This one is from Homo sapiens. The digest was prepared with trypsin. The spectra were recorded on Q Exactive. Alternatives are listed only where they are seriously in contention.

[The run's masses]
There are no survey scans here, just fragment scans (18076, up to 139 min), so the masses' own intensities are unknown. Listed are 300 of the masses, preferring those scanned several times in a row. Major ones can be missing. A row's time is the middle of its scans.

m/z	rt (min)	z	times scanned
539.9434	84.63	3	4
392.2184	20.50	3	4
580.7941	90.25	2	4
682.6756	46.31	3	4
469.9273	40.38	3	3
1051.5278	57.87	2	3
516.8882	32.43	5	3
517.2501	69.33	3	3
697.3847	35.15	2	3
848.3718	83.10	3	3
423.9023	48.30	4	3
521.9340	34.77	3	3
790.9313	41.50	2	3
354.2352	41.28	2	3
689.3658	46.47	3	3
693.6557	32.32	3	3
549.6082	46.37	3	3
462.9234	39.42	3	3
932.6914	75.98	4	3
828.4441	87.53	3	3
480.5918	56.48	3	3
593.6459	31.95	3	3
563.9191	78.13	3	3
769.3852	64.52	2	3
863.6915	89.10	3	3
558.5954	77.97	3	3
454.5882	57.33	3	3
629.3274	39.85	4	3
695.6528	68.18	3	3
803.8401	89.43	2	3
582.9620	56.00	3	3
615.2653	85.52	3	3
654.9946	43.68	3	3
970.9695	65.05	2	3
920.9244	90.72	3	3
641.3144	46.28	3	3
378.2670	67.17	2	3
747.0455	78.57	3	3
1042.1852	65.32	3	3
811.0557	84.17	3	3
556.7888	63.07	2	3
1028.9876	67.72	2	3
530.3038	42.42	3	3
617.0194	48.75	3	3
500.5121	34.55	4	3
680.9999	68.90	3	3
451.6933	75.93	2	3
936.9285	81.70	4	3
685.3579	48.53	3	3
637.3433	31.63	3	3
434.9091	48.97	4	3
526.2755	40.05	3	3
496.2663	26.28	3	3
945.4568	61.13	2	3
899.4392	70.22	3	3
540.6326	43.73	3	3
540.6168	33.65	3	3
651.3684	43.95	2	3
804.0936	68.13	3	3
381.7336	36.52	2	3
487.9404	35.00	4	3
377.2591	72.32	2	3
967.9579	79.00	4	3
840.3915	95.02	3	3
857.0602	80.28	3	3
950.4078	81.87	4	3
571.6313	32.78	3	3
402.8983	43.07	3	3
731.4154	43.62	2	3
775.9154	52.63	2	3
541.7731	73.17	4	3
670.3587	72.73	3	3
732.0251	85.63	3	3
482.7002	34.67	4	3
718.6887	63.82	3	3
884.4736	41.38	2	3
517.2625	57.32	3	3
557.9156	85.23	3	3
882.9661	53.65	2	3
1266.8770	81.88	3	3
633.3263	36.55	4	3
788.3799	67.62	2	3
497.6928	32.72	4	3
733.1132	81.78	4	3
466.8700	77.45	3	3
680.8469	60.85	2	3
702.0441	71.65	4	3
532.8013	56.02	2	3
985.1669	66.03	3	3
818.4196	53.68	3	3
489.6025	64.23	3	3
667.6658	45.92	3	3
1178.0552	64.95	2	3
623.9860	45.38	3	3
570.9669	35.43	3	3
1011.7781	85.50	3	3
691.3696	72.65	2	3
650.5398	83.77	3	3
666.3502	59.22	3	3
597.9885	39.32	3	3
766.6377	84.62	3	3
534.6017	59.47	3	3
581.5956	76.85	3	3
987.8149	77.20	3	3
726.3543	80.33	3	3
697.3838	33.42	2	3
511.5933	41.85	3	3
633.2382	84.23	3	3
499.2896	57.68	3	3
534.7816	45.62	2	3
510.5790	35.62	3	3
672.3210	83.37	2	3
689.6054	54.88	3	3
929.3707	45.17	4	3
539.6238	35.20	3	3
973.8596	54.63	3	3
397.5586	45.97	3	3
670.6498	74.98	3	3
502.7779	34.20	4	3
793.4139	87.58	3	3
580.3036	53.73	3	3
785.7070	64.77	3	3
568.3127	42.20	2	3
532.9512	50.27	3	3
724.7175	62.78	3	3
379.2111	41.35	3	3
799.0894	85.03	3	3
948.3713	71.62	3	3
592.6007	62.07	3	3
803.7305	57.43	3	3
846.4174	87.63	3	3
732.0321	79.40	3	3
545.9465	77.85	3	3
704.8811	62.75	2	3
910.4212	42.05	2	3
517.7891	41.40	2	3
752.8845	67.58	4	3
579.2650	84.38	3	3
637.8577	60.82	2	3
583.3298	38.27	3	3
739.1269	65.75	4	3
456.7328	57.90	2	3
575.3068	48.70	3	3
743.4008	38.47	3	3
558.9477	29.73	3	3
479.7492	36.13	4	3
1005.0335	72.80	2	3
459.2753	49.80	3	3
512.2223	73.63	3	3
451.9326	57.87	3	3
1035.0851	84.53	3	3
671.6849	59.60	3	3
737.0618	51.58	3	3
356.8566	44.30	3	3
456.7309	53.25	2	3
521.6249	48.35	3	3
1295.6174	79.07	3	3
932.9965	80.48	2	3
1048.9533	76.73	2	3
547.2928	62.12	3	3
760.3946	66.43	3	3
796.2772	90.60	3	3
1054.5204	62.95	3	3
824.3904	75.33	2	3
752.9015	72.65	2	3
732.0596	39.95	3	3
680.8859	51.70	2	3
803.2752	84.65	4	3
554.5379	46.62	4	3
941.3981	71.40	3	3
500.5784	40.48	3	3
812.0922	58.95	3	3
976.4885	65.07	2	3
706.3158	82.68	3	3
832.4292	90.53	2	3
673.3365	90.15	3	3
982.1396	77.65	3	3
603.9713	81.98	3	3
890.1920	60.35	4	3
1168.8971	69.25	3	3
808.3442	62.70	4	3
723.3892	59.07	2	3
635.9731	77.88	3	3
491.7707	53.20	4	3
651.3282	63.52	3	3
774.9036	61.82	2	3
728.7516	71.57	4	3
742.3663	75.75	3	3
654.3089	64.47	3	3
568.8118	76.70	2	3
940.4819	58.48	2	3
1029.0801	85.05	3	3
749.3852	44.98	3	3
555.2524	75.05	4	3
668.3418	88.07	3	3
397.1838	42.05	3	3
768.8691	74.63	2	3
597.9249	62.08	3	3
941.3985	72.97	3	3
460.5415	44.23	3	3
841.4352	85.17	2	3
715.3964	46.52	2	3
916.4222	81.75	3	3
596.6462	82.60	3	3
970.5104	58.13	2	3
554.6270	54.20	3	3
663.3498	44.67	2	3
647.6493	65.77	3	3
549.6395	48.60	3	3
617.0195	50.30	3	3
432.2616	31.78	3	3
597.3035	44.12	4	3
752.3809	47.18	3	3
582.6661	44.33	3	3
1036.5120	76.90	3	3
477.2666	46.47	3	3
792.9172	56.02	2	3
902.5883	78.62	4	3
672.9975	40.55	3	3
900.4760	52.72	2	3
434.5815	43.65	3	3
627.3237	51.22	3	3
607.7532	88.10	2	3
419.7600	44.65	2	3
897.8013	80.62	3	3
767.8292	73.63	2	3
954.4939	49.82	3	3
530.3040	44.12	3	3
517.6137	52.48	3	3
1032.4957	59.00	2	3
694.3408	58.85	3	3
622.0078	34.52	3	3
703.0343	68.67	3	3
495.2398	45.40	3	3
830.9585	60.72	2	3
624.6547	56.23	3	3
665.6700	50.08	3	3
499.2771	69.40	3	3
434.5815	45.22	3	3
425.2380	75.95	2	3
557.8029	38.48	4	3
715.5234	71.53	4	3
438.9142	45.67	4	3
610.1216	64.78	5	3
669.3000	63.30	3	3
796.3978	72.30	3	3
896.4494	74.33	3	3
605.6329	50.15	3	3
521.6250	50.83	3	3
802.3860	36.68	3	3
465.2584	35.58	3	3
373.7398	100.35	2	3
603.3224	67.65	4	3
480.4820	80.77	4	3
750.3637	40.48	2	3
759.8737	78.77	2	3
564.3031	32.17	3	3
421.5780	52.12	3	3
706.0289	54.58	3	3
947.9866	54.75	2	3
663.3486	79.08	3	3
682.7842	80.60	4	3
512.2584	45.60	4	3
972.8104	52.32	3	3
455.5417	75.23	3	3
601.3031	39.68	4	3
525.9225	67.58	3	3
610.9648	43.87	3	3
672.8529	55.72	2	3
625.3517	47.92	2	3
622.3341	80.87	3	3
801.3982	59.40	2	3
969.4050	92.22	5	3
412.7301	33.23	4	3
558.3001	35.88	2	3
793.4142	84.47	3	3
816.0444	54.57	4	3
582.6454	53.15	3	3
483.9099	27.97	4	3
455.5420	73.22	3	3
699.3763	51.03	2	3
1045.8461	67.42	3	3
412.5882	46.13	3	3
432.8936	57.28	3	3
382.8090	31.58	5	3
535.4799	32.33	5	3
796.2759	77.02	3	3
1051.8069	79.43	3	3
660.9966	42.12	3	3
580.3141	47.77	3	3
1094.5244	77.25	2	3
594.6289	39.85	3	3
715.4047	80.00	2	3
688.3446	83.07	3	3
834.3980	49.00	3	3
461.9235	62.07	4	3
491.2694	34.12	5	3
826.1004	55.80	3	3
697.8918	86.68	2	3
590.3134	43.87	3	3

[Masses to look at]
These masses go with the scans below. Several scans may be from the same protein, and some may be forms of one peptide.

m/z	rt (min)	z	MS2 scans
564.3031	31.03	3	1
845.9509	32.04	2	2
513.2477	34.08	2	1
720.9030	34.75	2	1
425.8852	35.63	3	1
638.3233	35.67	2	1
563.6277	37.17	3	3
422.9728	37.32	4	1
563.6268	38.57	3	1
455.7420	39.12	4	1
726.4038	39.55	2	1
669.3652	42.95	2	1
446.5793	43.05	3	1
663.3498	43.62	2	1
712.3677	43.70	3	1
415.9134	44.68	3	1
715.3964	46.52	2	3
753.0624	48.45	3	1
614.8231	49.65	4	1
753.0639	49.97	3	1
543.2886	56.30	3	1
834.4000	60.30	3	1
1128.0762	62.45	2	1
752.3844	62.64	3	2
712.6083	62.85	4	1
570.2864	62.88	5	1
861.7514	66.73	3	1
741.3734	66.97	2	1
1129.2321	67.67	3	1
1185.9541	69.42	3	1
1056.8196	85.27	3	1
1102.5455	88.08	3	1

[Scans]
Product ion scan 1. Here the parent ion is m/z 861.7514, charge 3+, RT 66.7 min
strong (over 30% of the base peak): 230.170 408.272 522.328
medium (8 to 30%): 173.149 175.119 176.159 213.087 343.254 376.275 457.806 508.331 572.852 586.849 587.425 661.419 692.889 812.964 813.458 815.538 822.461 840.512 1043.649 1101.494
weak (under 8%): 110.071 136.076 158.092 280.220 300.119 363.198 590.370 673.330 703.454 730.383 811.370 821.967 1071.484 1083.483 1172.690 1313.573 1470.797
Suggested sequence: [TMT6plex]-K[TMT6plex]LDVEEPDSANSS[Phospho]FYSTR
ID confidence: 0.40
Alternatives: [TMT6plex]-K[TMT6plex]LDVEEPDS[Phospho]ANSSFYSTR [0.30]; [TMT6plex]-K[TMT6plex]LDVEEPDSANS[Phospho]SFYSTR [0.30]
The peaks do not settle the modification site.
Source protein: Nuclear mitotic apparatus protein 1 (NUMA1, Q14980)
Interpreted peaks under the best match:
136.08: Y immonium
158.09: y1-NH3
175.12: y1
213.09: PD internal
230.17: tag ion
300.12: PDS internal
363.20: y3
408.27: b3²⁺
457.81: b4²⁺
522.33: b5²⁺
586.85: b6²⁺
587.43: b1
673.33: y5
692.89: b8²⁺
815.54: b3
1043.65: b5
1101.49: y10-H3PO4
1172.69: b6
1313.57: y12-H3PO4

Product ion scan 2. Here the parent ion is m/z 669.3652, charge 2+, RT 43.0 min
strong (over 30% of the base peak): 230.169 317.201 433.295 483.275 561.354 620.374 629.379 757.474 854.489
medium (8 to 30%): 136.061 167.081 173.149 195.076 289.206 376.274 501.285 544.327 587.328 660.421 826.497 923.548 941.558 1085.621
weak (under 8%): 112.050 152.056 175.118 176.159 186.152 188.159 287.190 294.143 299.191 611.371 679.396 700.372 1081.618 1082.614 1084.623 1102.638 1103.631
Suggested sequence: [TMT6plex]-SPS[Phospho]PVQGK[TMT6plex]
ID confidence: 0.95
Source protein: E3 ubiquitin-protein ligase ZFP91 (ZFP91, Q96JP5)
Interpreted peaks:
230.17: tag ion
289.21: a1
317.20: b1
376.27: y1
433.30: y2
483.28: b3-H3PO4
544.33: y3-NH3
561.35: y3
620.37: parent-H3PO4²⁺
660.42: y4
679.40: b5-H3PO4
757.47: y5
826.50: y6-H3PO4
923.55: y7-H3PO4

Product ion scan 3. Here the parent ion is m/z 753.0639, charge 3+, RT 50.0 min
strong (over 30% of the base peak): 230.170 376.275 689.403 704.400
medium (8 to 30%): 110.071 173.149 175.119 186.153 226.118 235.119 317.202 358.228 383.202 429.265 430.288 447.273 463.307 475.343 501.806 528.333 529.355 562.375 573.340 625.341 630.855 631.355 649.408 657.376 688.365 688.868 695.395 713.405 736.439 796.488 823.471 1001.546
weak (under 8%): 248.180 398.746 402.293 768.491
Suggested sequence: [TMT6plex]-RVS[Phospho]LEPHQGPGTPESK[TMT6plex]
ID confidence: 0.90
Source protein: Nuclear mitotic apparatus protein 1 (NUMA1, Q14980)
Interpreted peaks:
110.07: H immonium
230.17: tag ion
376.28: y1
398.75: b5-H3PO4²⁺
447.27: b6-H3PO4²⁺
463.31: y2
689.40: y4
796.49: b5-H3PO4
1001.55: y8

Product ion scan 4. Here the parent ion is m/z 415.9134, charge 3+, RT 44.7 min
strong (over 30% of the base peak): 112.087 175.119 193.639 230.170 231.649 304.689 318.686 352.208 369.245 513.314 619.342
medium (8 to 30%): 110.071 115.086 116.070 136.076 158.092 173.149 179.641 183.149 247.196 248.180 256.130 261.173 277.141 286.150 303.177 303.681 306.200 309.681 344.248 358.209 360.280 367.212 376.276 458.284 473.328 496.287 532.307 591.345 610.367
Suggested sequence: [TMT6plex]-RYSPPIQR
ID confidence: 0.99
Source protein: Serine/arginine repetitive matrix protein 1 (SRRM1, Q8IYB3)
Interpreted peaks:
112.09: R-NH3 immonium
136.08: Y immonium
158.09: y1-NH3
175.12: y1
193.64: b1²⁺
230.17: tag ion
286.15: y2-NH3
303.18: y2
309.68: b3-H2O²⁺
318.69: b3²⁺
358.21: b4-H2O²⁺
367.21: b4²⁺
496.29: y4-NH3
513.31: y4
532.31: b2-NH3
610.37: y5
619.34: b3-NH3

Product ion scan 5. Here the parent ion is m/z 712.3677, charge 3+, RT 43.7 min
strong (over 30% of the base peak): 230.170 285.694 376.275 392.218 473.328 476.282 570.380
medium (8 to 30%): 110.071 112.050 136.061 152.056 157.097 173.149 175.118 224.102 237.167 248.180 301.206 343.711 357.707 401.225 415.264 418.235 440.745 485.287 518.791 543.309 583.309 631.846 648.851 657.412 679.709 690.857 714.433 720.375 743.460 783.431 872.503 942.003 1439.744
Suggested sequence: [TMT6plex]-SRSPGS[Phospho]PVGEGTGSPPK[TMT6plex]
ID confidence: 0.98
Source protein: Alpha-adducin (ADD1, P35611)
Interpreted peaks:
157.10: VG internal
230.17: tag ion
237.17: y2²⁺
285.69: y3²⁺
357.71: b5²⁺
376.28: y1
392.22: b6-H3PO4²⁺
440.75: b7-H3PO4²⁺
473.33: y2
518.79: b9-H3PO4²⁺
543.31: b3-NH3
570.38: y3
583.31: b10-H3PO4²⁺
657.41: y4
679.71: parent-H3PO4³⁺
690.86: b13-H3PO4²⁺
714.43: y5
783.43: b6-H3PO4
872.50: y7

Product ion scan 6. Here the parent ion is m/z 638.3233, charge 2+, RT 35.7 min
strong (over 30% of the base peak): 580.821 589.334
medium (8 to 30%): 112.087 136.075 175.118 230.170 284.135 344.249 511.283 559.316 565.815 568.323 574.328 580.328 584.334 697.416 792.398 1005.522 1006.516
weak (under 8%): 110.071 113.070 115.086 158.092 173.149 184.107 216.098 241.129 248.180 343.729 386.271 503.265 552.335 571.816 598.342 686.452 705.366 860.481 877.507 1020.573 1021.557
Suggested sequence: [TMT6plex]-RSQIYGS[Phospho]R
ID confidence: 0.99
Source protein: X-ray repair cross-complementing protein 6 (XRCC6, P12956)
Interpreted peaks:
112.09: R-NH3 immonium
136.08: Y immonium
158.09: y1-NH3
175.12: y1
230.17: tag ion
386.27: b1
584.33: b3-NH3
589.33: parent-H3PO4²⁺
697.42: b4-NH3
705.37: y6-H3PO4
792.40: y7-H3PO4
860.48: b5-NH3
877.51: b5

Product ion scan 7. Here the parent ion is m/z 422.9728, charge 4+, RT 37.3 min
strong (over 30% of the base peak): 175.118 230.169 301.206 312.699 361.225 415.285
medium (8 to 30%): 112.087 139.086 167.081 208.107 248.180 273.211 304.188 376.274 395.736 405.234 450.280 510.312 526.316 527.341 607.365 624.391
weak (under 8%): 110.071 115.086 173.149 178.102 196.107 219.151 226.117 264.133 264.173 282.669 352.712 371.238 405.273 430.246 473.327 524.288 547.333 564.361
Suggested sequence: [TMT6plex]-APQTSSS[Phospho]PPPVRR
ID confidence: 0.90
Source protein: Serine/arginine repetitive matrix protein 1 (SRRM1, Q8IYB3)
Interpreted peaks:
112.09: R-NH3 immonium
175.12: y1
226.12: PQ internal
230.17: tag ion
264.17: y4²⁺
273.21: a1
301.21: b1
304.19: y5-NH3²⁺
312.70: y5²⁺
352.71: y6-NH3²⁺
361.23: y6²⁺
395.74: y7-H3PO4²⁺
450.28: PPVR internal
510.31: y4-NH3
526.32: b3
527.34: y4
547.33: PPPVR internal
607.37: y5-NH3
624.39: y5

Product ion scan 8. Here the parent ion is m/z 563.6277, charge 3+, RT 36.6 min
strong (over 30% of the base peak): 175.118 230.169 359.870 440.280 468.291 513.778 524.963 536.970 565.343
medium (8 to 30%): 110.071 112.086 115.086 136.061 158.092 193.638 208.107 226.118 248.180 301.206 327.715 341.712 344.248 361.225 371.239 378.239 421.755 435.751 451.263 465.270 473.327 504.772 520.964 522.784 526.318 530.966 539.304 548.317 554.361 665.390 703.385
Suggested sequence: [TMT6plex]-APQTSSS[Phospho]PPPVRR
ID confidence: 0.40
Alternatives: [TMT6plex]-APQTS[Phospho]SSPPPVRR [0.20]; [TMT6plex]-APQT[Phospho]SSSPPPVRR [0.15]; [TMT6plex]-APQTSS[Phospho]SPPPVRR [0.15]
The peaks do not settle the modification site.
Source protein: Serine/arginine repetitive matrix protein 1 (SRRM1, Q8IYB3)
Interpreted peaks under the best match:
112.09: R-NH3 immonium
158.09: y1-NH3
175.12: y1
230.17: tag ion
301.21: b1
361.23: y6²⁺
526.32: b3
530.97: parent-H3PO4³⁺

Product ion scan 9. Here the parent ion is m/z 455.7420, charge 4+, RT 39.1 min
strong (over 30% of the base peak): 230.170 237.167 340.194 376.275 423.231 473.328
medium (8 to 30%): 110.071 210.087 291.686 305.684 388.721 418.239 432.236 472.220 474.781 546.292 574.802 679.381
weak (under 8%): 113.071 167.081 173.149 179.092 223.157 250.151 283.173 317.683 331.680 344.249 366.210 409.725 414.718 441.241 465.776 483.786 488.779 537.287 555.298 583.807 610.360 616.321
Suggested sequence: [TMT6plex]-RSHS[Phospho]PSIDGTPK[TMT6plex]
ID confidence: 0.99
Source protein: Poly(A) polymerase gamma (PAPOLG, Q9BWT3)
Interpreted peaks:
110.07: H immonium
230.17: tag ion
237.17: y2²⁺
305.68: b3²⁺
340.19: b4-H3PO4²⁺
376.28: y1
388.72: b5-H3PO4²⁺
432.24: b6-H3PO4²⁺
472.22: b6-H2O²⁺
473.33: y2
488.78: b7-H3PO4²⁺
546.29: b8-H3PO4²⁺
574.80: b9-H3PO4²⁺
610.36: b3
679.38: b4-H3PO4

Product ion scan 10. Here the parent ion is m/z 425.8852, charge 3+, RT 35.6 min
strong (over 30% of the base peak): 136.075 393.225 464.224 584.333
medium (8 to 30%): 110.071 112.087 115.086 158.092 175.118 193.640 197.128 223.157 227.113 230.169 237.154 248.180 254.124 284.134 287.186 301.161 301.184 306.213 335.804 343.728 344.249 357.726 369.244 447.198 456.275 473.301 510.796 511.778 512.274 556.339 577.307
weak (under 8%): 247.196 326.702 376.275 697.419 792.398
Suggested sequence: [TMT6plex]-RSQIYGS[Phospho]R
ID confidence: 0.99
Source protein: X-ray repair cross-complementing protein 6 (XRCC6, P12956)
Interpreted peaks:
112.09: R-NH3 immonium
136.08: Y immonium
158.09: y1-NH3
175.12: y1
193.64: b1²⁺
230.17: tag ion
237.15: b2²⁺
301.16: y3-H3PO4
301.18: b3²⁺
357.73: b4²⁺
393.23: parent-H3PO4³⁺
456.28: b2-NH3
464.22: y4-H3PO4
473.30: b2
577.31: y5-H3PO4
584.33: b3-NH3
697.42: b4-NH3
792.40: y7-H3PO4

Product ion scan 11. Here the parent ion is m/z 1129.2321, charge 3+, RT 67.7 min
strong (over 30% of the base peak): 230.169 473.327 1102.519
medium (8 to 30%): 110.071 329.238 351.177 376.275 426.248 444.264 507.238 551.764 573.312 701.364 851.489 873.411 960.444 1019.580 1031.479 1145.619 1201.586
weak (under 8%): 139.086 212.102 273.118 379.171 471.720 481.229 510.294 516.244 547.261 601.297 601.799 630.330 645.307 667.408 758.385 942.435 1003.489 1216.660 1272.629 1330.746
Suggested sequence: [TMT6plex]-VDEGAGDSAAVASGGAQTLALAGS[Phospho]PAPSGHPK[TMT6plex] via the M+1 peak
ID confidence: 0.99
Source protein: Opioid growth factor receptor (OGFR, Q9NZT2)
Interpreted peaks:
110.07: H immonium
230.17: tag ion
273.12: ASGG internal
329.24: b1
376.28: y1
379.17: PSGH internal
426.25: y6²⁺
444.26: b2
473.33: y2
510.29: y8²⁺
547.26: PAPSGH internal
573.31: b3
630.33: b4
667.41: y4
701.36: b5
758.39: b6
851.49: y6
873.41: b7
942.44: b8-H2O
960.44: b8
1003.49: a9
1019.58: y8
1031.48: b9
1102.52: b10
1145.62: y10-H3PO4
1201.59: b11
1216.66: y11-H3PO4
1272.63: b12

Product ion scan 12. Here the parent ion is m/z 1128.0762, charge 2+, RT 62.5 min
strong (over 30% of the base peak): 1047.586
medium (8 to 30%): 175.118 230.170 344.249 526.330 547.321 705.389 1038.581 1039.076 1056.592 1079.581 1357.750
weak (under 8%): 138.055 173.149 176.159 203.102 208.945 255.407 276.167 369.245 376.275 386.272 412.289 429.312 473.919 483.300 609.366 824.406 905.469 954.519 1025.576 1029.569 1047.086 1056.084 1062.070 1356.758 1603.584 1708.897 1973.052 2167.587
Suggested sequence: [TMT6plex]-RAS[Phospho]M[Oxidation]QPIQIAEGTGITTR
ID confidence: 0.90
Source protein: Nuclear mitotic apparatus protein 1 (NUMA1, Q14980)
Interpreted peaks:
175.12: y1
230.17: tag ion
276.17: y2
386.27: b1
429.31: a2
526.33: b3-H3PO4
547.32: y5
705.39: y7
905.47: y9
1356.76: y13
1357.75: y13+i

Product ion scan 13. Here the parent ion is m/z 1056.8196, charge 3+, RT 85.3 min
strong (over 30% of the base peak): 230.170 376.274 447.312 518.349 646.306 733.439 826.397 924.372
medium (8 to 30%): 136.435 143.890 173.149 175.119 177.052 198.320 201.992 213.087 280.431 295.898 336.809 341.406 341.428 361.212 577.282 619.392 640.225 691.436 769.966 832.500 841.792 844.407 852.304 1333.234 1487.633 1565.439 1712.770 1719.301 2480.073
Suggested sequence: [TMT6plex]-MSES[Phospho]PTPC[Carbamidomethyl]SGSSFEETEALVNTAAK[TMT6plex]
ID confidence: 0.85
Source protein: Transforming acidic coiled-coil-containing protein 2 (TACC2, O95359)
Interpreted peaks:
230.17: tag ion
361.21: b1
376.27: y1
447.31: y2
518.35: y3
577.28: b3
619.39: y4
646.31: b4-H3PO4
733.44: y5
832.50: y6
844.41: b6-H3PO4
924.37: b6-H2O

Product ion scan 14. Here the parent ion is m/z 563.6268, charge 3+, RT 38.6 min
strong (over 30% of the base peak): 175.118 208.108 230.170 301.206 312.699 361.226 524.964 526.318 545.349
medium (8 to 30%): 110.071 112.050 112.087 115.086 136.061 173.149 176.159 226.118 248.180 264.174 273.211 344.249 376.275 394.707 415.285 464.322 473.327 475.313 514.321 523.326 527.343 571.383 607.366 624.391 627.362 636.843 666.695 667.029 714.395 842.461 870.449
Same neutral mass as scan 7, in a different charge state. Recurring here: that scan's b1, b3, y1, y4, y4²⁺, y5, y5²⁺ and y6²⁺.
Suggested sequence: [TMT6plex]-APQTSSS[Phospho]PPPVRR
ID confidence: 0.85
Alternatives: [TMT6plex]-APQTSS[Phospho]SPPPVRR [0.10]
The peaks do not settle the modification site.
Source protein: Serine/arginine repetitive matrix protein 1 (SRRM1, Q8IYB3)
Interpreted peaks under the best match:
112.09: R-NH3 immonium
175.12: y1
230.17: tag ion
264.17: y4²⁺
273.21: a1
301.21: b1
312.70: y5²⁺
361.23: y6²⁺
526.32: b3
527.34: y4
607.37: y5-NH3
624.39: y5
627.36: b4
714.40: b5
870.45: b7-H3PO4

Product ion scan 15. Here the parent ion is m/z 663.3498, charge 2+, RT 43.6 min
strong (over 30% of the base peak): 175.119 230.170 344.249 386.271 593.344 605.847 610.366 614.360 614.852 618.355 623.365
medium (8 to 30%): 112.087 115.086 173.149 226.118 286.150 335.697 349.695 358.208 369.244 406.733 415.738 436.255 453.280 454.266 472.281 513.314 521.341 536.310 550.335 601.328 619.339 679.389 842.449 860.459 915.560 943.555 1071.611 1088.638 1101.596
Compared with scan 4, the neutral mass is about 79.97 Da heavier. Recurring here: scan 4's y1, y4 and y5.
Suggested sequence: [TMT6plex]-RYS[Phospho]PPIQR
ID confidence: 0.99
Source protein: Serine/arginine repetitive matrix protein 1 (SRRM1, Q8IYB3)
Interpreted peaks:
112.09: R-NH3 immonium
175.12: y1
230.17: tag ion
286.15: y2-NH3
358.21: b4-H3PO4²⁺
386.27: b1
406.73: b5-H3PO4²⁺
436.26: PPIQ internal
513.31: y4
521.34: a2
593.34: y5-NH3
610.37: y5
614.36: parent-H3PO4²⁺
618.36: b3-H3PO4
679.39: y6-H3PO4
842.45: y7-H3PO4

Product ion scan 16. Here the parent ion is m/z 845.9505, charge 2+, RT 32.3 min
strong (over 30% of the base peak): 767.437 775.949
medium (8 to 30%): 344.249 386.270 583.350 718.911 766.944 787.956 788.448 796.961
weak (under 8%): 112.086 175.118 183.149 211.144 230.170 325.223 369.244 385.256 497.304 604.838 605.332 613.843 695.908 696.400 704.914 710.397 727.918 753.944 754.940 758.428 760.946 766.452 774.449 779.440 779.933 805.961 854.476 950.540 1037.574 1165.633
Suggested sequence: [TMT6plex]-RQSPS[Phospho]PSTRPIR
ID confidence: 0.45
Alternatives: [TMT6plex]-RQS[Phospho]PSPSTRPIR [0.20]; [TMT6plex]-RQSPSPS[Phospho]TRPIR [0.15]; [TMT6plex]-RQSPSPST[Phospho]RPIR [0.10]
The peaks do not settle the modification site.
Source protein: Serine/arginine repetitive matrix protein 1 (SRRM1, Q8IYB3)
Interpreted peaks under the best match:
112.09: R-NH3 immonium
175.12: y1
230.17: tag ion
385.26: y3
386.27: b1
497.30: b2-NH3
583.35: b3-H2O
604.84: b9-H3PO4²⁺
767.44: b5-H3PO4
796.96: parent-H3PO4²⁺

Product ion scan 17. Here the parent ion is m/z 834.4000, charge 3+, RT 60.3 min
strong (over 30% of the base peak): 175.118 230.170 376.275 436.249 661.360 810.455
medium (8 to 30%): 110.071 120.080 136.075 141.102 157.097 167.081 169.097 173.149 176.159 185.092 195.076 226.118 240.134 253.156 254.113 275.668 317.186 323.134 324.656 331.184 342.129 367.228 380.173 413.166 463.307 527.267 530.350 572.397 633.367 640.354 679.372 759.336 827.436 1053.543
Suggested sequence: [TMT6plex]-HS[Phospho]PQPSPSSSFNEGLLTGGHR
ID confidence: 0.90
Source protein: Angiomotin-like protein 2 (AMOTL2, Q9Y2J4)
Interpreted peaks:
110.07: H immonium
120.08: F immonium
157.10: PS-CO internal
167.08: PS-H2O internal
175.12: y1
185.09: PS internal
226.12: PQ internal
230.17: tag ion
331.18: b4-H3PO4²⁺
367.23: b1
380.17: b4²⁺
436.25: b2-H3PO4
527.27: y5
640.35: y6
661.36: b4-H3PO4
759.34: b4
810.46: y8
1053.54: y10

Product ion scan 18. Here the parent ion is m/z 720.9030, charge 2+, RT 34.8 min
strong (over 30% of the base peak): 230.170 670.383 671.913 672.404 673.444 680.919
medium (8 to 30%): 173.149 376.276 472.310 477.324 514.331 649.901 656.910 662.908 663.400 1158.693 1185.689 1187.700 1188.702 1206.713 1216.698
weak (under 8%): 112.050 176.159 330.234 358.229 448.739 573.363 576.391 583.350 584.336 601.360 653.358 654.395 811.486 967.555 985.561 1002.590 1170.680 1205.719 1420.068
Suggested sequence: [TMT6plex]-QRSS[Phospho]PVTK[TMT6plex]
ID confidence: 0.99
Source protein: Serine/arginine repetitive matrix protein 1 (SRRM1, Q8IYB3)
Interpreted peaks:
230.17: tag ion
330.23: a1
358.23: b1
376.28: y1
477.32: y2
514.33: b2
573.36: a3
576.39: y3
583.35: b3-H2O
584.34: b3-NH3
601.36: b3
670.38: b4-H3PO4
671.91: parent-H3PO4²⁺
673.44: y4
967.56: b7-H3PO4

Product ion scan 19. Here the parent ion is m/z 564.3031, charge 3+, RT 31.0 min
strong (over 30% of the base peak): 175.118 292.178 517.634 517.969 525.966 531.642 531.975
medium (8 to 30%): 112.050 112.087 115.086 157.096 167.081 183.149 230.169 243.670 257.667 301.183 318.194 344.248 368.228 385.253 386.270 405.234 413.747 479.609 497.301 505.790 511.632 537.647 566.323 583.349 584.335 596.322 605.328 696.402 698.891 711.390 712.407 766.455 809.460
Suggested sequence: [TMT6plex]-RQS[Phospho]PSPSTRPIR
ID confidence: 0.85
Alternatives: [TMT6plex]-RQSPS[Phospho]PSTRPIR [0.15]
The peaks do not settle the modification site.
Source protein: Serine/arginine repetitive matrix protein 1 (SRRM1, Q8IYB3)
Interpreted peaks under the best match:
112.09: R-NH3 immonium
175.12: y1
230.17: tag ion
257.67: b2²⁺
292.18: b3-H3PO4²⁺
368.23: y3-NH3
385.25: y3
386.27: b1
405.23: y7-NH3²⁺
413.75: y7²⁺
497.30: b2-NH3
505.79: y9²⁺
531.64: parent-H3PO4³⁺
531.98: parent-H3PO4³⁺+i
583.35: b3-H3PO4
712.41: y6-NH3
809.46: y7-NH3

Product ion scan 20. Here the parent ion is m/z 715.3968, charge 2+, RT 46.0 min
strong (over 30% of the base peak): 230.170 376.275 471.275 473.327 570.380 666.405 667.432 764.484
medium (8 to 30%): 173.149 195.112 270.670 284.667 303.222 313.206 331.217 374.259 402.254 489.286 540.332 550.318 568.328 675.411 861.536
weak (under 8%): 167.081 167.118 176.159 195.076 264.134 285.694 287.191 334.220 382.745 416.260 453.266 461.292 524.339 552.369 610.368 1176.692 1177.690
Suggested sequence: [TMT6plex]-TAS[Phospho]PPPPPK[TMT6plex]
ID confidence: 0.99
Source protein: Serine/arginine repetitive matrix protein 1 (SRRM1, Q8IYB3)
Interpreted peaks:
167.12: PP-CO internal
195.11: PP internal
230.17: tag ion
303.22: a1
331.22: b1
334.22: y4²⁺
374.26: a2
376.28: y1
382.75: y5²⁺
402.25: b2
471.28: b3-H3PO4
473.33: y2
552.37: y3-H2O
568.33: b4-H3PO4
570.38: y3
666.41: parent-H3PO4²⁺
667.43: y4
764.48: y5
861.54: y6

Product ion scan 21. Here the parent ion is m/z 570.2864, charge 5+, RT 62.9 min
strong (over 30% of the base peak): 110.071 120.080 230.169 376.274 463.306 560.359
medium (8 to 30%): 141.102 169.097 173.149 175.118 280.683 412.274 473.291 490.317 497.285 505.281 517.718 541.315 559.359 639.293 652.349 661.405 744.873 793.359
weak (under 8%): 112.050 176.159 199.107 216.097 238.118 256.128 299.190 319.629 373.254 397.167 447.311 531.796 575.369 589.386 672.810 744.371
Suggested sequence: [TMT6plex]-S[Phospho]LEPAENVHGAGGGAFPASQTPSK[TMT6plex]
ID confidence: 0.90
Source protein: Proto-oncogene tyrosine-protein kinase Src (SRC, P12931)
Interpreted peaks:
110.07: H immonium
120.08: F immonium
141.10: PA-CO internal
169.10: PA internal
199.11: TP internal
216.10: SQ internal
230.17: tag ion
238.12: PAS-H2O internal
256.13: PAS internal
280.68: y3²⁺
376.27: y1
397.17: b1
412.27: b2-H3PO4
463.31: y2
541.32: b3-H3PO4
560.36: y3
639.29: b3
661.41: y4
744.37: b14-H3PO4²⁺
744.87: b14-H3PO4²⁺+i
793.36: b14²⁺

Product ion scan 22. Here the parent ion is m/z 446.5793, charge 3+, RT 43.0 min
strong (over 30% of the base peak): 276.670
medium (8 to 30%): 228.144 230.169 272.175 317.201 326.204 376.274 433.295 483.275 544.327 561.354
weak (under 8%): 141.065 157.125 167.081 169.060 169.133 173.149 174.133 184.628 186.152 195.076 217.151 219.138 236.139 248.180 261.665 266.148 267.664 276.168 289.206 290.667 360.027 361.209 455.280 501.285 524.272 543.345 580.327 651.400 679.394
The same neutral mass as scan 2, at another charge and at about the same time. The peaks in common include scan 2's b1, y1, y2 and y3.
Suggested sequence: [TMT6plex]-SPS[Phospho]PVQGK[TMT6plex]
ID confidence: 0.98
Source protein: E3 ubiquitin-protein ligase ZFP91 (ZFP91, Q96JP5)
Interpreted peaks:
217.15: y2²⁺
230.17: tag ion
289.21: a1
317.20: b1
376.27: y1
433.30: y2
483.28: b3-H3PO4
543.35: y3-H2O
544.33: y3-NH3
561.35: y3
580.33: b4-H3PO4
679.39: b5-H3PO4

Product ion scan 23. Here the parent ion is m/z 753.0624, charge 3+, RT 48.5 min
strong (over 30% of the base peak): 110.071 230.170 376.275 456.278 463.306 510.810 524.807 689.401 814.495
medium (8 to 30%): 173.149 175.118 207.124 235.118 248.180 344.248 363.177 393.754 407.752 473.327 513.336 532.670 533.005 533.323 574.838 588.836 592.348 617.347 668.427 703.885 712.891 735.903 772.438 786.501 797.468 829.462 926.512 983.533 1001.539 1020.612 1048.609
The same precursor as scan 3, but 2 min earlier. A modification may sit on another residue here, which would move the fragments between the two sites. The peaks in common include scan 3's y1, y2 and y4.
Suggested sequence: [TMT6plex]-RVSLEPHQGPGT[Phospho]PESK[TMT6plex]
ID confidence: 0.99
Source protein: Nuclear mitotic apparatus protein 1 (NUMA1, Q14980)
Interpreted peaks:
110.07: H immonium
207.12: PH-CO internal
230.17: tag ion
235.12: PH internal
363.18: PHQ internal
376.28: y1
407.75: b5²⁺
456.28: b6²⁺
463.31: y2
524.81: b7²⁺
588.84: b8²⁺
592.35: y3
617.35: b9²⁺
668.43: b4-NH3
689.40: y4
735.90: b12-H3PO4²⁺
772.44: y5-H3PO4
786.50: a5
797.47: b5-NH3
814.50: b5
829.46: y6-H3PO4
926.51: y7-H3PO4
983.53: y8-H3PO4
1020.61: a7
1048.61: b7

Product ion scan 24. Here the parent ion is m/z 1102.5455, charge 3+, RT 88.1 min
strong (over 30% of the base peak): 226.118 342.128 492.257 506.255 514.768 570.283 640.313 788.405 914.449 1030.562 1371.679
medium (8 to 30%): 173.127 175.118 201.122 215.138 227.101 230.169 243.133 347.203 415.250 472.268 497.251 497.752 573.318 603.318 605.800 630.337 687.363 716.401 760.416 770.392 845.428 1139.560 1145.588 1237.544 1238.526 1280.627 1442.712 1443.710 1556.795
Suggested sequence: [TMT6plex]-GGAGTGGTGS[Phospho]PQASLEILAPEDSQVLQQATR
ID confidence: 0.99
Source protein: Angiomotin-like protein 2 (AMOTL2, Q9Y2J4)
Interpreted peaks:
173.13: SL-CO internal
175.12: y1
201.12: SL internal
215.14: LE-CO internal
226.12: PQ internal
227.10: PE internal
230.17: tag ion
243.13: LE internal
342.13: PED internal
347.20: y3
415.25: b3
472.27: b4
573.32: b5
603.32: y5
630.34: b6
687.36: b7
716.40: y6
760.42: a8
770.39: b8-H2O
788.41: b8
845.43: b9
914.45: b10-H3PO4
1030.56: y9
1139.56: b12-H3PO4
1145.59: y10
1237.54: b12
1371.68: y12
1442.71: y13
1443.71: y13+i

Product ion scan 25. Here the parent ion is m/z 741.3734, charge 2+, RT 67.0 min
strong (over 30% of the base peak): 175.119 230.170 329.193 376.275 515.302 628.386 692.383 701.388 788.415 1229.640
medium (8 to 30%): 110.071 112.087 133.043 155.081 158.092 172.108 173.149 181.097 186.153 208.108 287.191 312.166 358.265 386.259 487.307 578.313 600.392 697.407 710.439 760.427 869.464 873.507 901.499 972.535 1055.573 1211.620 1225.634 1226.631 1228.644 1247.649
Suggested sequence: [TMT6plex]-GVEIC[Carbamidomethyl]IAT[Phospho]PGR
ID confidence: 0.99
Source protein: Probable ATP-dependent RNA helicase DDX17 (DDX17, Q92841) (or a close relative)
Interpreted peaks:
112.09: R-NH3 immonium
133.04: C(cam) immonium
155.08: PG internal
158.09: y1-NH3
175.12: y1
230.17: tag ion
287.19: b1
312.17: y3-NH3
329.19: y3
358.27: a2
386.26: b2
487.31: a3
515.30: b3
600.39: a4
628.39: b4
692.38: parent-H3PO4²⁺
788.42: b5
869.46: y8-H3PO4
873.51: a6
901.50: b6
972.54: b7
1055.57: b8-H3PO4

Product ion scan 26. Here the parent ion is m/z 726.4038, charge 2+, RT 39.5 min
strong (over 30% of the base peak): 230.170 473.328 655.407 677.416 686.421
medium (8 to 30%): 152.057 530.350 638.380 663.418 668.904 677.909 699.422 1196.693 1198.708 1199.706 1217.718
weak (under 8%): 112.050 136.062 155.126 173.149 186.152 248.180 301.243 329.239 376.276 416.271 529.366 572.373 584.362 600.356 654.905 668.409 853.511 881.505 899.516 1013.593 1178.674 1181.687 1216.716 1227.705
Suggested sequence: [TMT6plex]-VSRT[Phospho]PEPK[TMT6plex]
ID confidence: 0.99
Source protein: Serine/arginine repetitive matrix protein 1 (SRRM1, Q8IYB3)
Interpreted peaks:
230.17: tag ion
301.24: a1
329.24: b1
376.28: y1
416.27: b2
473.33: y2
572.37: b3
584.36: y3-H2O
655.41: b4-H3PO4
677.42: parent-H3PO4²⁺
699.42: y4
881.51: b6-H3PO4

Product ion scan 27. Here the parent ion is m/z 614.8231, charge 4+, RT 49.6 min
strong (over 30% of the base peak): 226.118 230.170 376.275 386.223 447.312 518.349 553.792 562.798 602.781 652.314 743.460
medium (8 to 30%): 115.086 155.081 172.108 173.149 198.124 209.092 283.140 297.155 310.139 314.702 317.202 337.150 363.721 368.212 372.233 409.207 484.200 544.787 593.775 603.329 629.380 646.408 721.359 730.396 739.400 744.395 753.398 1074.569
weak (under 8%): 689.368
Suggested sequence: [TMT6plex]-SS[Phospho]PSARPPDVPGQQPQAAK[TMT6plex]
ID confidence: 0.95
Source protein: E3 ubiquitin-protein ligase ZFP91 (ZFP91, Q96JP5)
Interpreted peaks:
155.08: PG internal
198.12: QP-CO internal
226.12: QP internal
230.17: tag ion
283.14: PGQ internal
297.16: PQA internal
310.14: PPD internal
317.20: b1
363.72: y5-NH3²⁺
372.23: y5²⁺
376.28: y1
386.22: b2-H3PO4
409.21: PPDV internal
447.31: y2
484.20: b2
518.35: y3
553.79: b9-H3PO4²⁺
593.78: b9-H2O²⁺
602.78: b9²⁺
603.33: b10-H3PO4²⁺
629.38: y4-NH3
646.41: y4
652.31: b10²⁺
743.46: y5
744.40: b13-H3PO4²⁺

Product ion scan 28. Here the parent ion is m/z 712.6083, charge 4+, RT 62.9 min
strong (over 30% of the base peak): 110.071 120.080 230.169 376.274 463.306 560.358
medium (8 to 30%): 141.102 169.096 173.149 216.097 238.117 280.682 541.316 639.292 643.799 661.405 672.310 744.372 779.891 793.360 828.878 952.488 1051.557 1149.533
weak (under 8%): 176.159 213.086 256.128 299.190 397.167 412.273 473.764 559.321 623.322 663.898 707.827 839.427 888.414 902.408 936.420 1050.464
The same neutral mass as scan 21, at another charge and at about the same time. Recurring here: that scan's b1, b3, b14²⁺, y1, y2, y3, y3²⁺ and y4.
Suggested sequence: [TMT6plex]-S[Phospho]LEPAENVHGAGGGAFPASQTPSK[TMT6plex]
ID confidence: 0.99
Source protein: Proto-oncogene tyrosine-protein kinase Src (SRC, P12931)
Interpreted peaks:
110.07: H immonium
120.08: F immonium
141.10: PA-CO internal
169.10: PA internal
216.10: SQ internal
230.17: tag ion
238.12: PAS-H2O internal
256.13: PAS internal
280.68: y3²⁺
376.27: y1
397.17: b1
412.27: b2-H3PO4
463.31: y2
541.32: b3-H3PO4
560.36: y3
623.32: b10-H3PO4²⁺
639.29: b3
643.80: b9²⁺
661.41: y4
672.31: b10²⁺
707.83: b11²⁺
744.37: b14-H3PO4²⁺
779.89: b15-H3PO4²⁺
793.36: b14²⁺
828.88: b15²⁺
902.41: b16²⁺
936.42: b6
952.49: b7-H3PO4
1050.46: b7
1051.56: b8-H3PO4
1149.53: b8

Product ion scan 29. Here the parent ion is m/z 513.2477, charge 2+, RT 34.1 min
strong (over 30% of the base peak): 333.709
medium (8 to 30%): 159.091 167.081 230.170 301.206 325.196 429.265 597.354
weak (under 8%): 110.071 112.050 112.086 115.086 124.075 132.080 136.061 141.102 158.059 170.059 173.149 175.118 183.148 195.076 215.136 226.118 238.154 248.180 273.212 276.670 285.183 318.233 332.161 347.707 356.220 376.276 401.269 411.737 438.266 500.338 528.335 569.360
Suggested sequence: [TMT6plex]-AQVS[Phospho]PQS
ID confidence: 0.90
Source protein: Serine/arginine repetitive matrix protein 1 (SRRM1, Q8IYB3)
Interpreted peaks:
230.17: tag ion
273.21: a1
301.21: b1
401.27: a2
429.27: b2
500.34: a3
528.34: b3
597.35: b4-H3PO4

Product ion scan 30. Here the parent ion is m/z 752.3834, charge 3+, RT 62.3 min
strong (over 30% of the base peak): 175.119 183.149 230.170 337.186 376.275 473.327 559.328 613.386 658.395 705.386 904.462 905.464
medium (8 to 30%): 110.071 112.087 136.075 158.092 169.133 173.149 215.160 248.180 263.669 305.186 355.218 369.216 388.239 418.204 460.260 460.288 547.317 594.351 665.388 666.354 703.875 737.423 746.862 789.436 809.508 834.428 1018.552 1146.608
The same neutral mass as scan 12, in a different charge state and at about the same time. Shared peaks include scan 12's y1, y5, y7 and y9.
Suggested sequence: [TMT6plex]-RAS[Phospho]M[Oxidation]QPIQIAEGTGITTR
ID confidence: 0.99
Source protein: Nuclear mitotic apparatus protein 1 (NUMA1, Q14980)
Interpreted peaks:
112.09: R-NH3 immonium
158.09: y1-NH3
175.12: y1
230.17: tag ion
263.67: b3-H3PO4²⁺
337.19: b4-H3PO4²⁺
547.32: y5
705.39: y7
834.43: y8
905.46: y9
1018.55: y10
1146.61: y11

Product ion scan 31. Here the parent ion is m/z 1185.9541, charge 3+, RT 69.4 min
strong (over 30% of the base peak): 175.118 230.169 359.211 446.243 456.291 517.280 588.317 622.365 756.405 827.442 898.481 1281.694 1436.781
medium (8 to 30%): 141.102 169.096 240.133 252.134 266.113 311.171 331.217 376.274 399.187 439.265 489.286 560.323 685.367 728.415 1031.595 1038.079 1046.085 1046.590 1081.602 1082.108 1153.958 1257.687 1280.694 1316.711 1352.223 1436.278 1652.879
Suggested sequence: [TMT6plex]-ESAAPAAAPTAEAPPPSVVTRPEPQALPS[Phospho]PAIR
ID confidence: 0.90
Source protein: Probable ATP-dependent RNA helicase DDX17 (DDX17, Q92841)
Interpreted peaks:
141.10: AP-CO internal
169.10: AP internal
175.12: y1
230.17: tag ion
240.13: AAP internal
311.17: AAPA internal
331.22: a1
359.21: b1
399.19: PTAE internal
439.27: y4-NH3
446.24: b2
456.29: y4
489.29: a3
517.28: b3
560.32: a4
588.32: b4
622.37: y6-H3PO4
685.37: b5
728.42: a6
756.41: b6
827.44: b7
898.48: b8
1031.60: y10-H3PO4
1046.09: y20-H3PO4²⁺
1046.59: y20-H3PO4²⁺+i
1081.60: y21-H3PO4²⁺
1082.11: y21-H3PO4²⁺+i
1257.69: y12-H3PO4
1280.69: y25-H3PO4²⁺

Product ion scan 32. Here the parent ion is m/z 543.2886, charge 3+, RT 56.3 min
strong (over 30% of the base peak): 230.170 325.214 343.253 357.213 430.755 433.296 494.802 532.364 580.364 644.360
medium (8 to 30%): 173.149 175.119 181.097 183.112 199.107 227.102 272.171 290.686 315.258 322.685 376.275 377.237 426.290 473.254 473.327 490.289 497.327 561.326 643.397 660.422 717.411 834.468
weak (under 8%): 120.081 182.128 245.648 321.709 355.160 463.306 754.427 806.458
Suggested sequence: [TMT6plex]-IM[Oxidation]AT[Phospho]PEQVGK[TMT6plex]
ID confidence: 0.99
Source protein: X-ray repair cross-complementing protein 6 (XRCC6, P12956)
Interpreted peaks:
230.17: tag ion
315.26: a1
343.25: b1
355.16: PEQ internal
376.28: y1
426.29: b2-CH4SO
433.30: y2
490.29: b2
497.33: b3-CH4SO
532.36: y3
561.33: b3
643.40: y4-NH3
644.36: b4-H3PO4
660.42: y4

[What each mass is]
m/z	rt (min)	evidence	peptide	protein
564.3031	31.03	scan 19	[TMT6plex]-RQS[Phospho]PSPSTRPIR (site uncertain)	SRRM1
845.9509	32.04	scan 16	[TMT6plex]-RQSPS[Phospho]PSTRPIR (site uncertain)	SRRM1
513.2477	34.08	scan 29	[TMT6plex]-AQVS[Phospho]PQS	SRRM1
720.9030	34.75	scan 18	[TMT6plex]-QRSS[Phospho]PVTK[TMT6plex]	SRRM1
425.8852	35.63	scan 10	[TMT6plex]-RSQIYGS[Phospho]R	XRCC6
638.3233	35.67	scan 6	[TMT6plex]-RSQIYGS[Phospho]R	XRCC6
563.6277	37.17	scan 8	[TMT6plex]-APQTSSS[Phospho]PPPVRR (site uncertain)	SRRM1
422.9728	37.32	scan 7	[TMT6plex]-APQTSSS[Phospho]PPPVRR	SRRM1
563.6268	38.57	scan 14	[TMT6plex]-APQTSSS[Phospho]PPPVRR (site uncertain)	SRRM1
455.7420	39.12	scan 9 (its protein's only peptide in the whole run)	[TMT6plex]-RSHS[Phospho]PSIDGTPK[TMT6plex]	PAPOLG (rests on one peptide)
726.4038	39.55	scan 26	[TMT6plex]-VSRT[Phospho]PEPK[TMT6plex]	SRRM1
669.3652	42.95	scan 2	[TMT6plex]-SPS[Phospho]PVQGK[TMT6plex]	ZFP91
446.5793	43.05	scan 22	[TMT6plex]-SPS[Phospho]PVQGK[TMT6plex]	ZFP91
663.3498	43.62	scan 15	[TMT6plex]-RYS[Phospho]PPIQR	SRRM1
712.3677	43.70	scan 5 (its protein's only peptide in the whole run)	[TMT6plex]-SRSPGS[Phospho]PVGEGTGSPPK[TMT6plex]	ADD1 (rests on one peptide)
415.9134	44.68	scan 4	[TMT6plex]-RYSPPIQR	SRRM1
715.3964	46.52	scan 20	[TMT6plex]-TAS[Phospho]PPPPPK[TMT6plex]	SRRM1
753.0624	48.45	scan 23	[TMT6plex]-RVSLEPHQGPGT[Phospho]PESK[TMT6plex]	NUMA1
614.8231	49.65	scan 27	[TMT6plex]-SS[Phospho]PSARPPDVPGQQPQAAK[TMT6plex]	ZFP91
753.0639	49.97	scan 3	[TMT6plex]-RVS[Phospho]LEPHQGPGTPESK[TMT6plex]	NUMA1
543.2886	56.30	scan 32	[TMT6plex]-IM[Oxidation]AT[Phospho]PEQVGK[TMT6plex]	XRCC6
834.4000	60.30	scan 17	[TMT6plex]-HS[Phospho]PQPSPSSSFNEGLLTGGHR	AMOTL2
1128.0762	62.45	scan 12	[TMT6plex]-RAS[Phospho]M[Oxidation]QPIQIAEGTGITTR	NUMA1
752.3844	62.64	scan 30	[TMT6plex]-RAS[Phospho]M[Oxidation]QPIQIAEGTGITTR	NUMA1
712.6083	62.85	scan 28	[TMT6plex]-S[Phospho]LEPAENVHGAGGGAFPASQTPSK[TMT6plex]	SRC
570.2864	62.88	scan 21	[TMT6plex]-S[Phospho]LEPAENVHGAGGGAFPASQTPSK[TMT6plex]	SRC
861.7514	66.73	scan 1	[TMT6plex]-K[TMT6plex]LDVEEPDSANSS[Phospho]FYSTR (site uncertain)	NUMA1
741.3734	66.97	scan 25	[TMT6plex]-GVEIC[Carbamidomethyl]IAT[Phospho]PGR	DDX17 (or a close relative)
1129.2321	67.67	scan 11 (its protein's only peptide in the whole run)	[TMT6plex]-VDEGAGDSAAVASGGAQTLALAGS[Phospho]PAPSGHPK[TMT6plex] via the M+1 peak	OGFR (rests on one peptide)
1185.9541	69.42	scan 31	[TMT6plex]-ESAAPAAAPTAEAPPPSVVTRPEPQALPS[Phospho]PAIR	DDX17
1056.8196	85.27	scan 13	[TMT6plex]-MSES[Phospho]PTPC[Carbamidomethyl]SGSSFEETEALVNTAAK[TMT6plex]	TACC2
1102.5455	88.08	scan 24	[TMT6plex]-GGAGTGGTGS[Phospho]PQASLEILAPEDSQVLQQATR	AMOTL2

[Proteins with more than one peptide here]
- Scans 1, 3, 12, 23 and 30: 3 peptides of Nuclear mitotic apparatus protein 1 (NUMA1, Q14980). These scans cover residues 1822-1839, 1967-1984 and 1989-2004 of its 2115 residues.
- Scans 2, 22 and 27: 2 peptides of E3 ubiquitin-protein ligase ZFP91 (ZFP91, Q96JP5). These scans cover residues 82-108 of its 570 residues.
- Scans 4, 7, 8, 14, 15, 16, 18, 19, 20, 26 and 29: 7 peptides of Serine/arginine repetitive matrix protein 1 (SRRM1, Q8IYB3). These scans cover residues 595-602, 614-622, 643-650, 690-702, 711-722, 724-731 and 898-904 of its 904 residues.
- Scans 6, 10 and 32: 2 peptides of X-ray repair cross-complementing protein 6 (XRCC6, P12956). These scans cover residues 318-325 and 452-461 of its 609 residues.
- Scans 17 and 24: 2 peptides of Angiomotin-like protein 2 (AMOTL2, Q9Y2J4). These scans cover residues 41-71 and 601-621 of its 779 residues.
- Scans 25 and 31: 2 peptides of Probable ATP-dependent RNA helicase DDX17 (DDX17, Q92841). These scans cover residues 36-68 and 294-304 of its 729 residues. 1 of the peptides could also come from a close relative.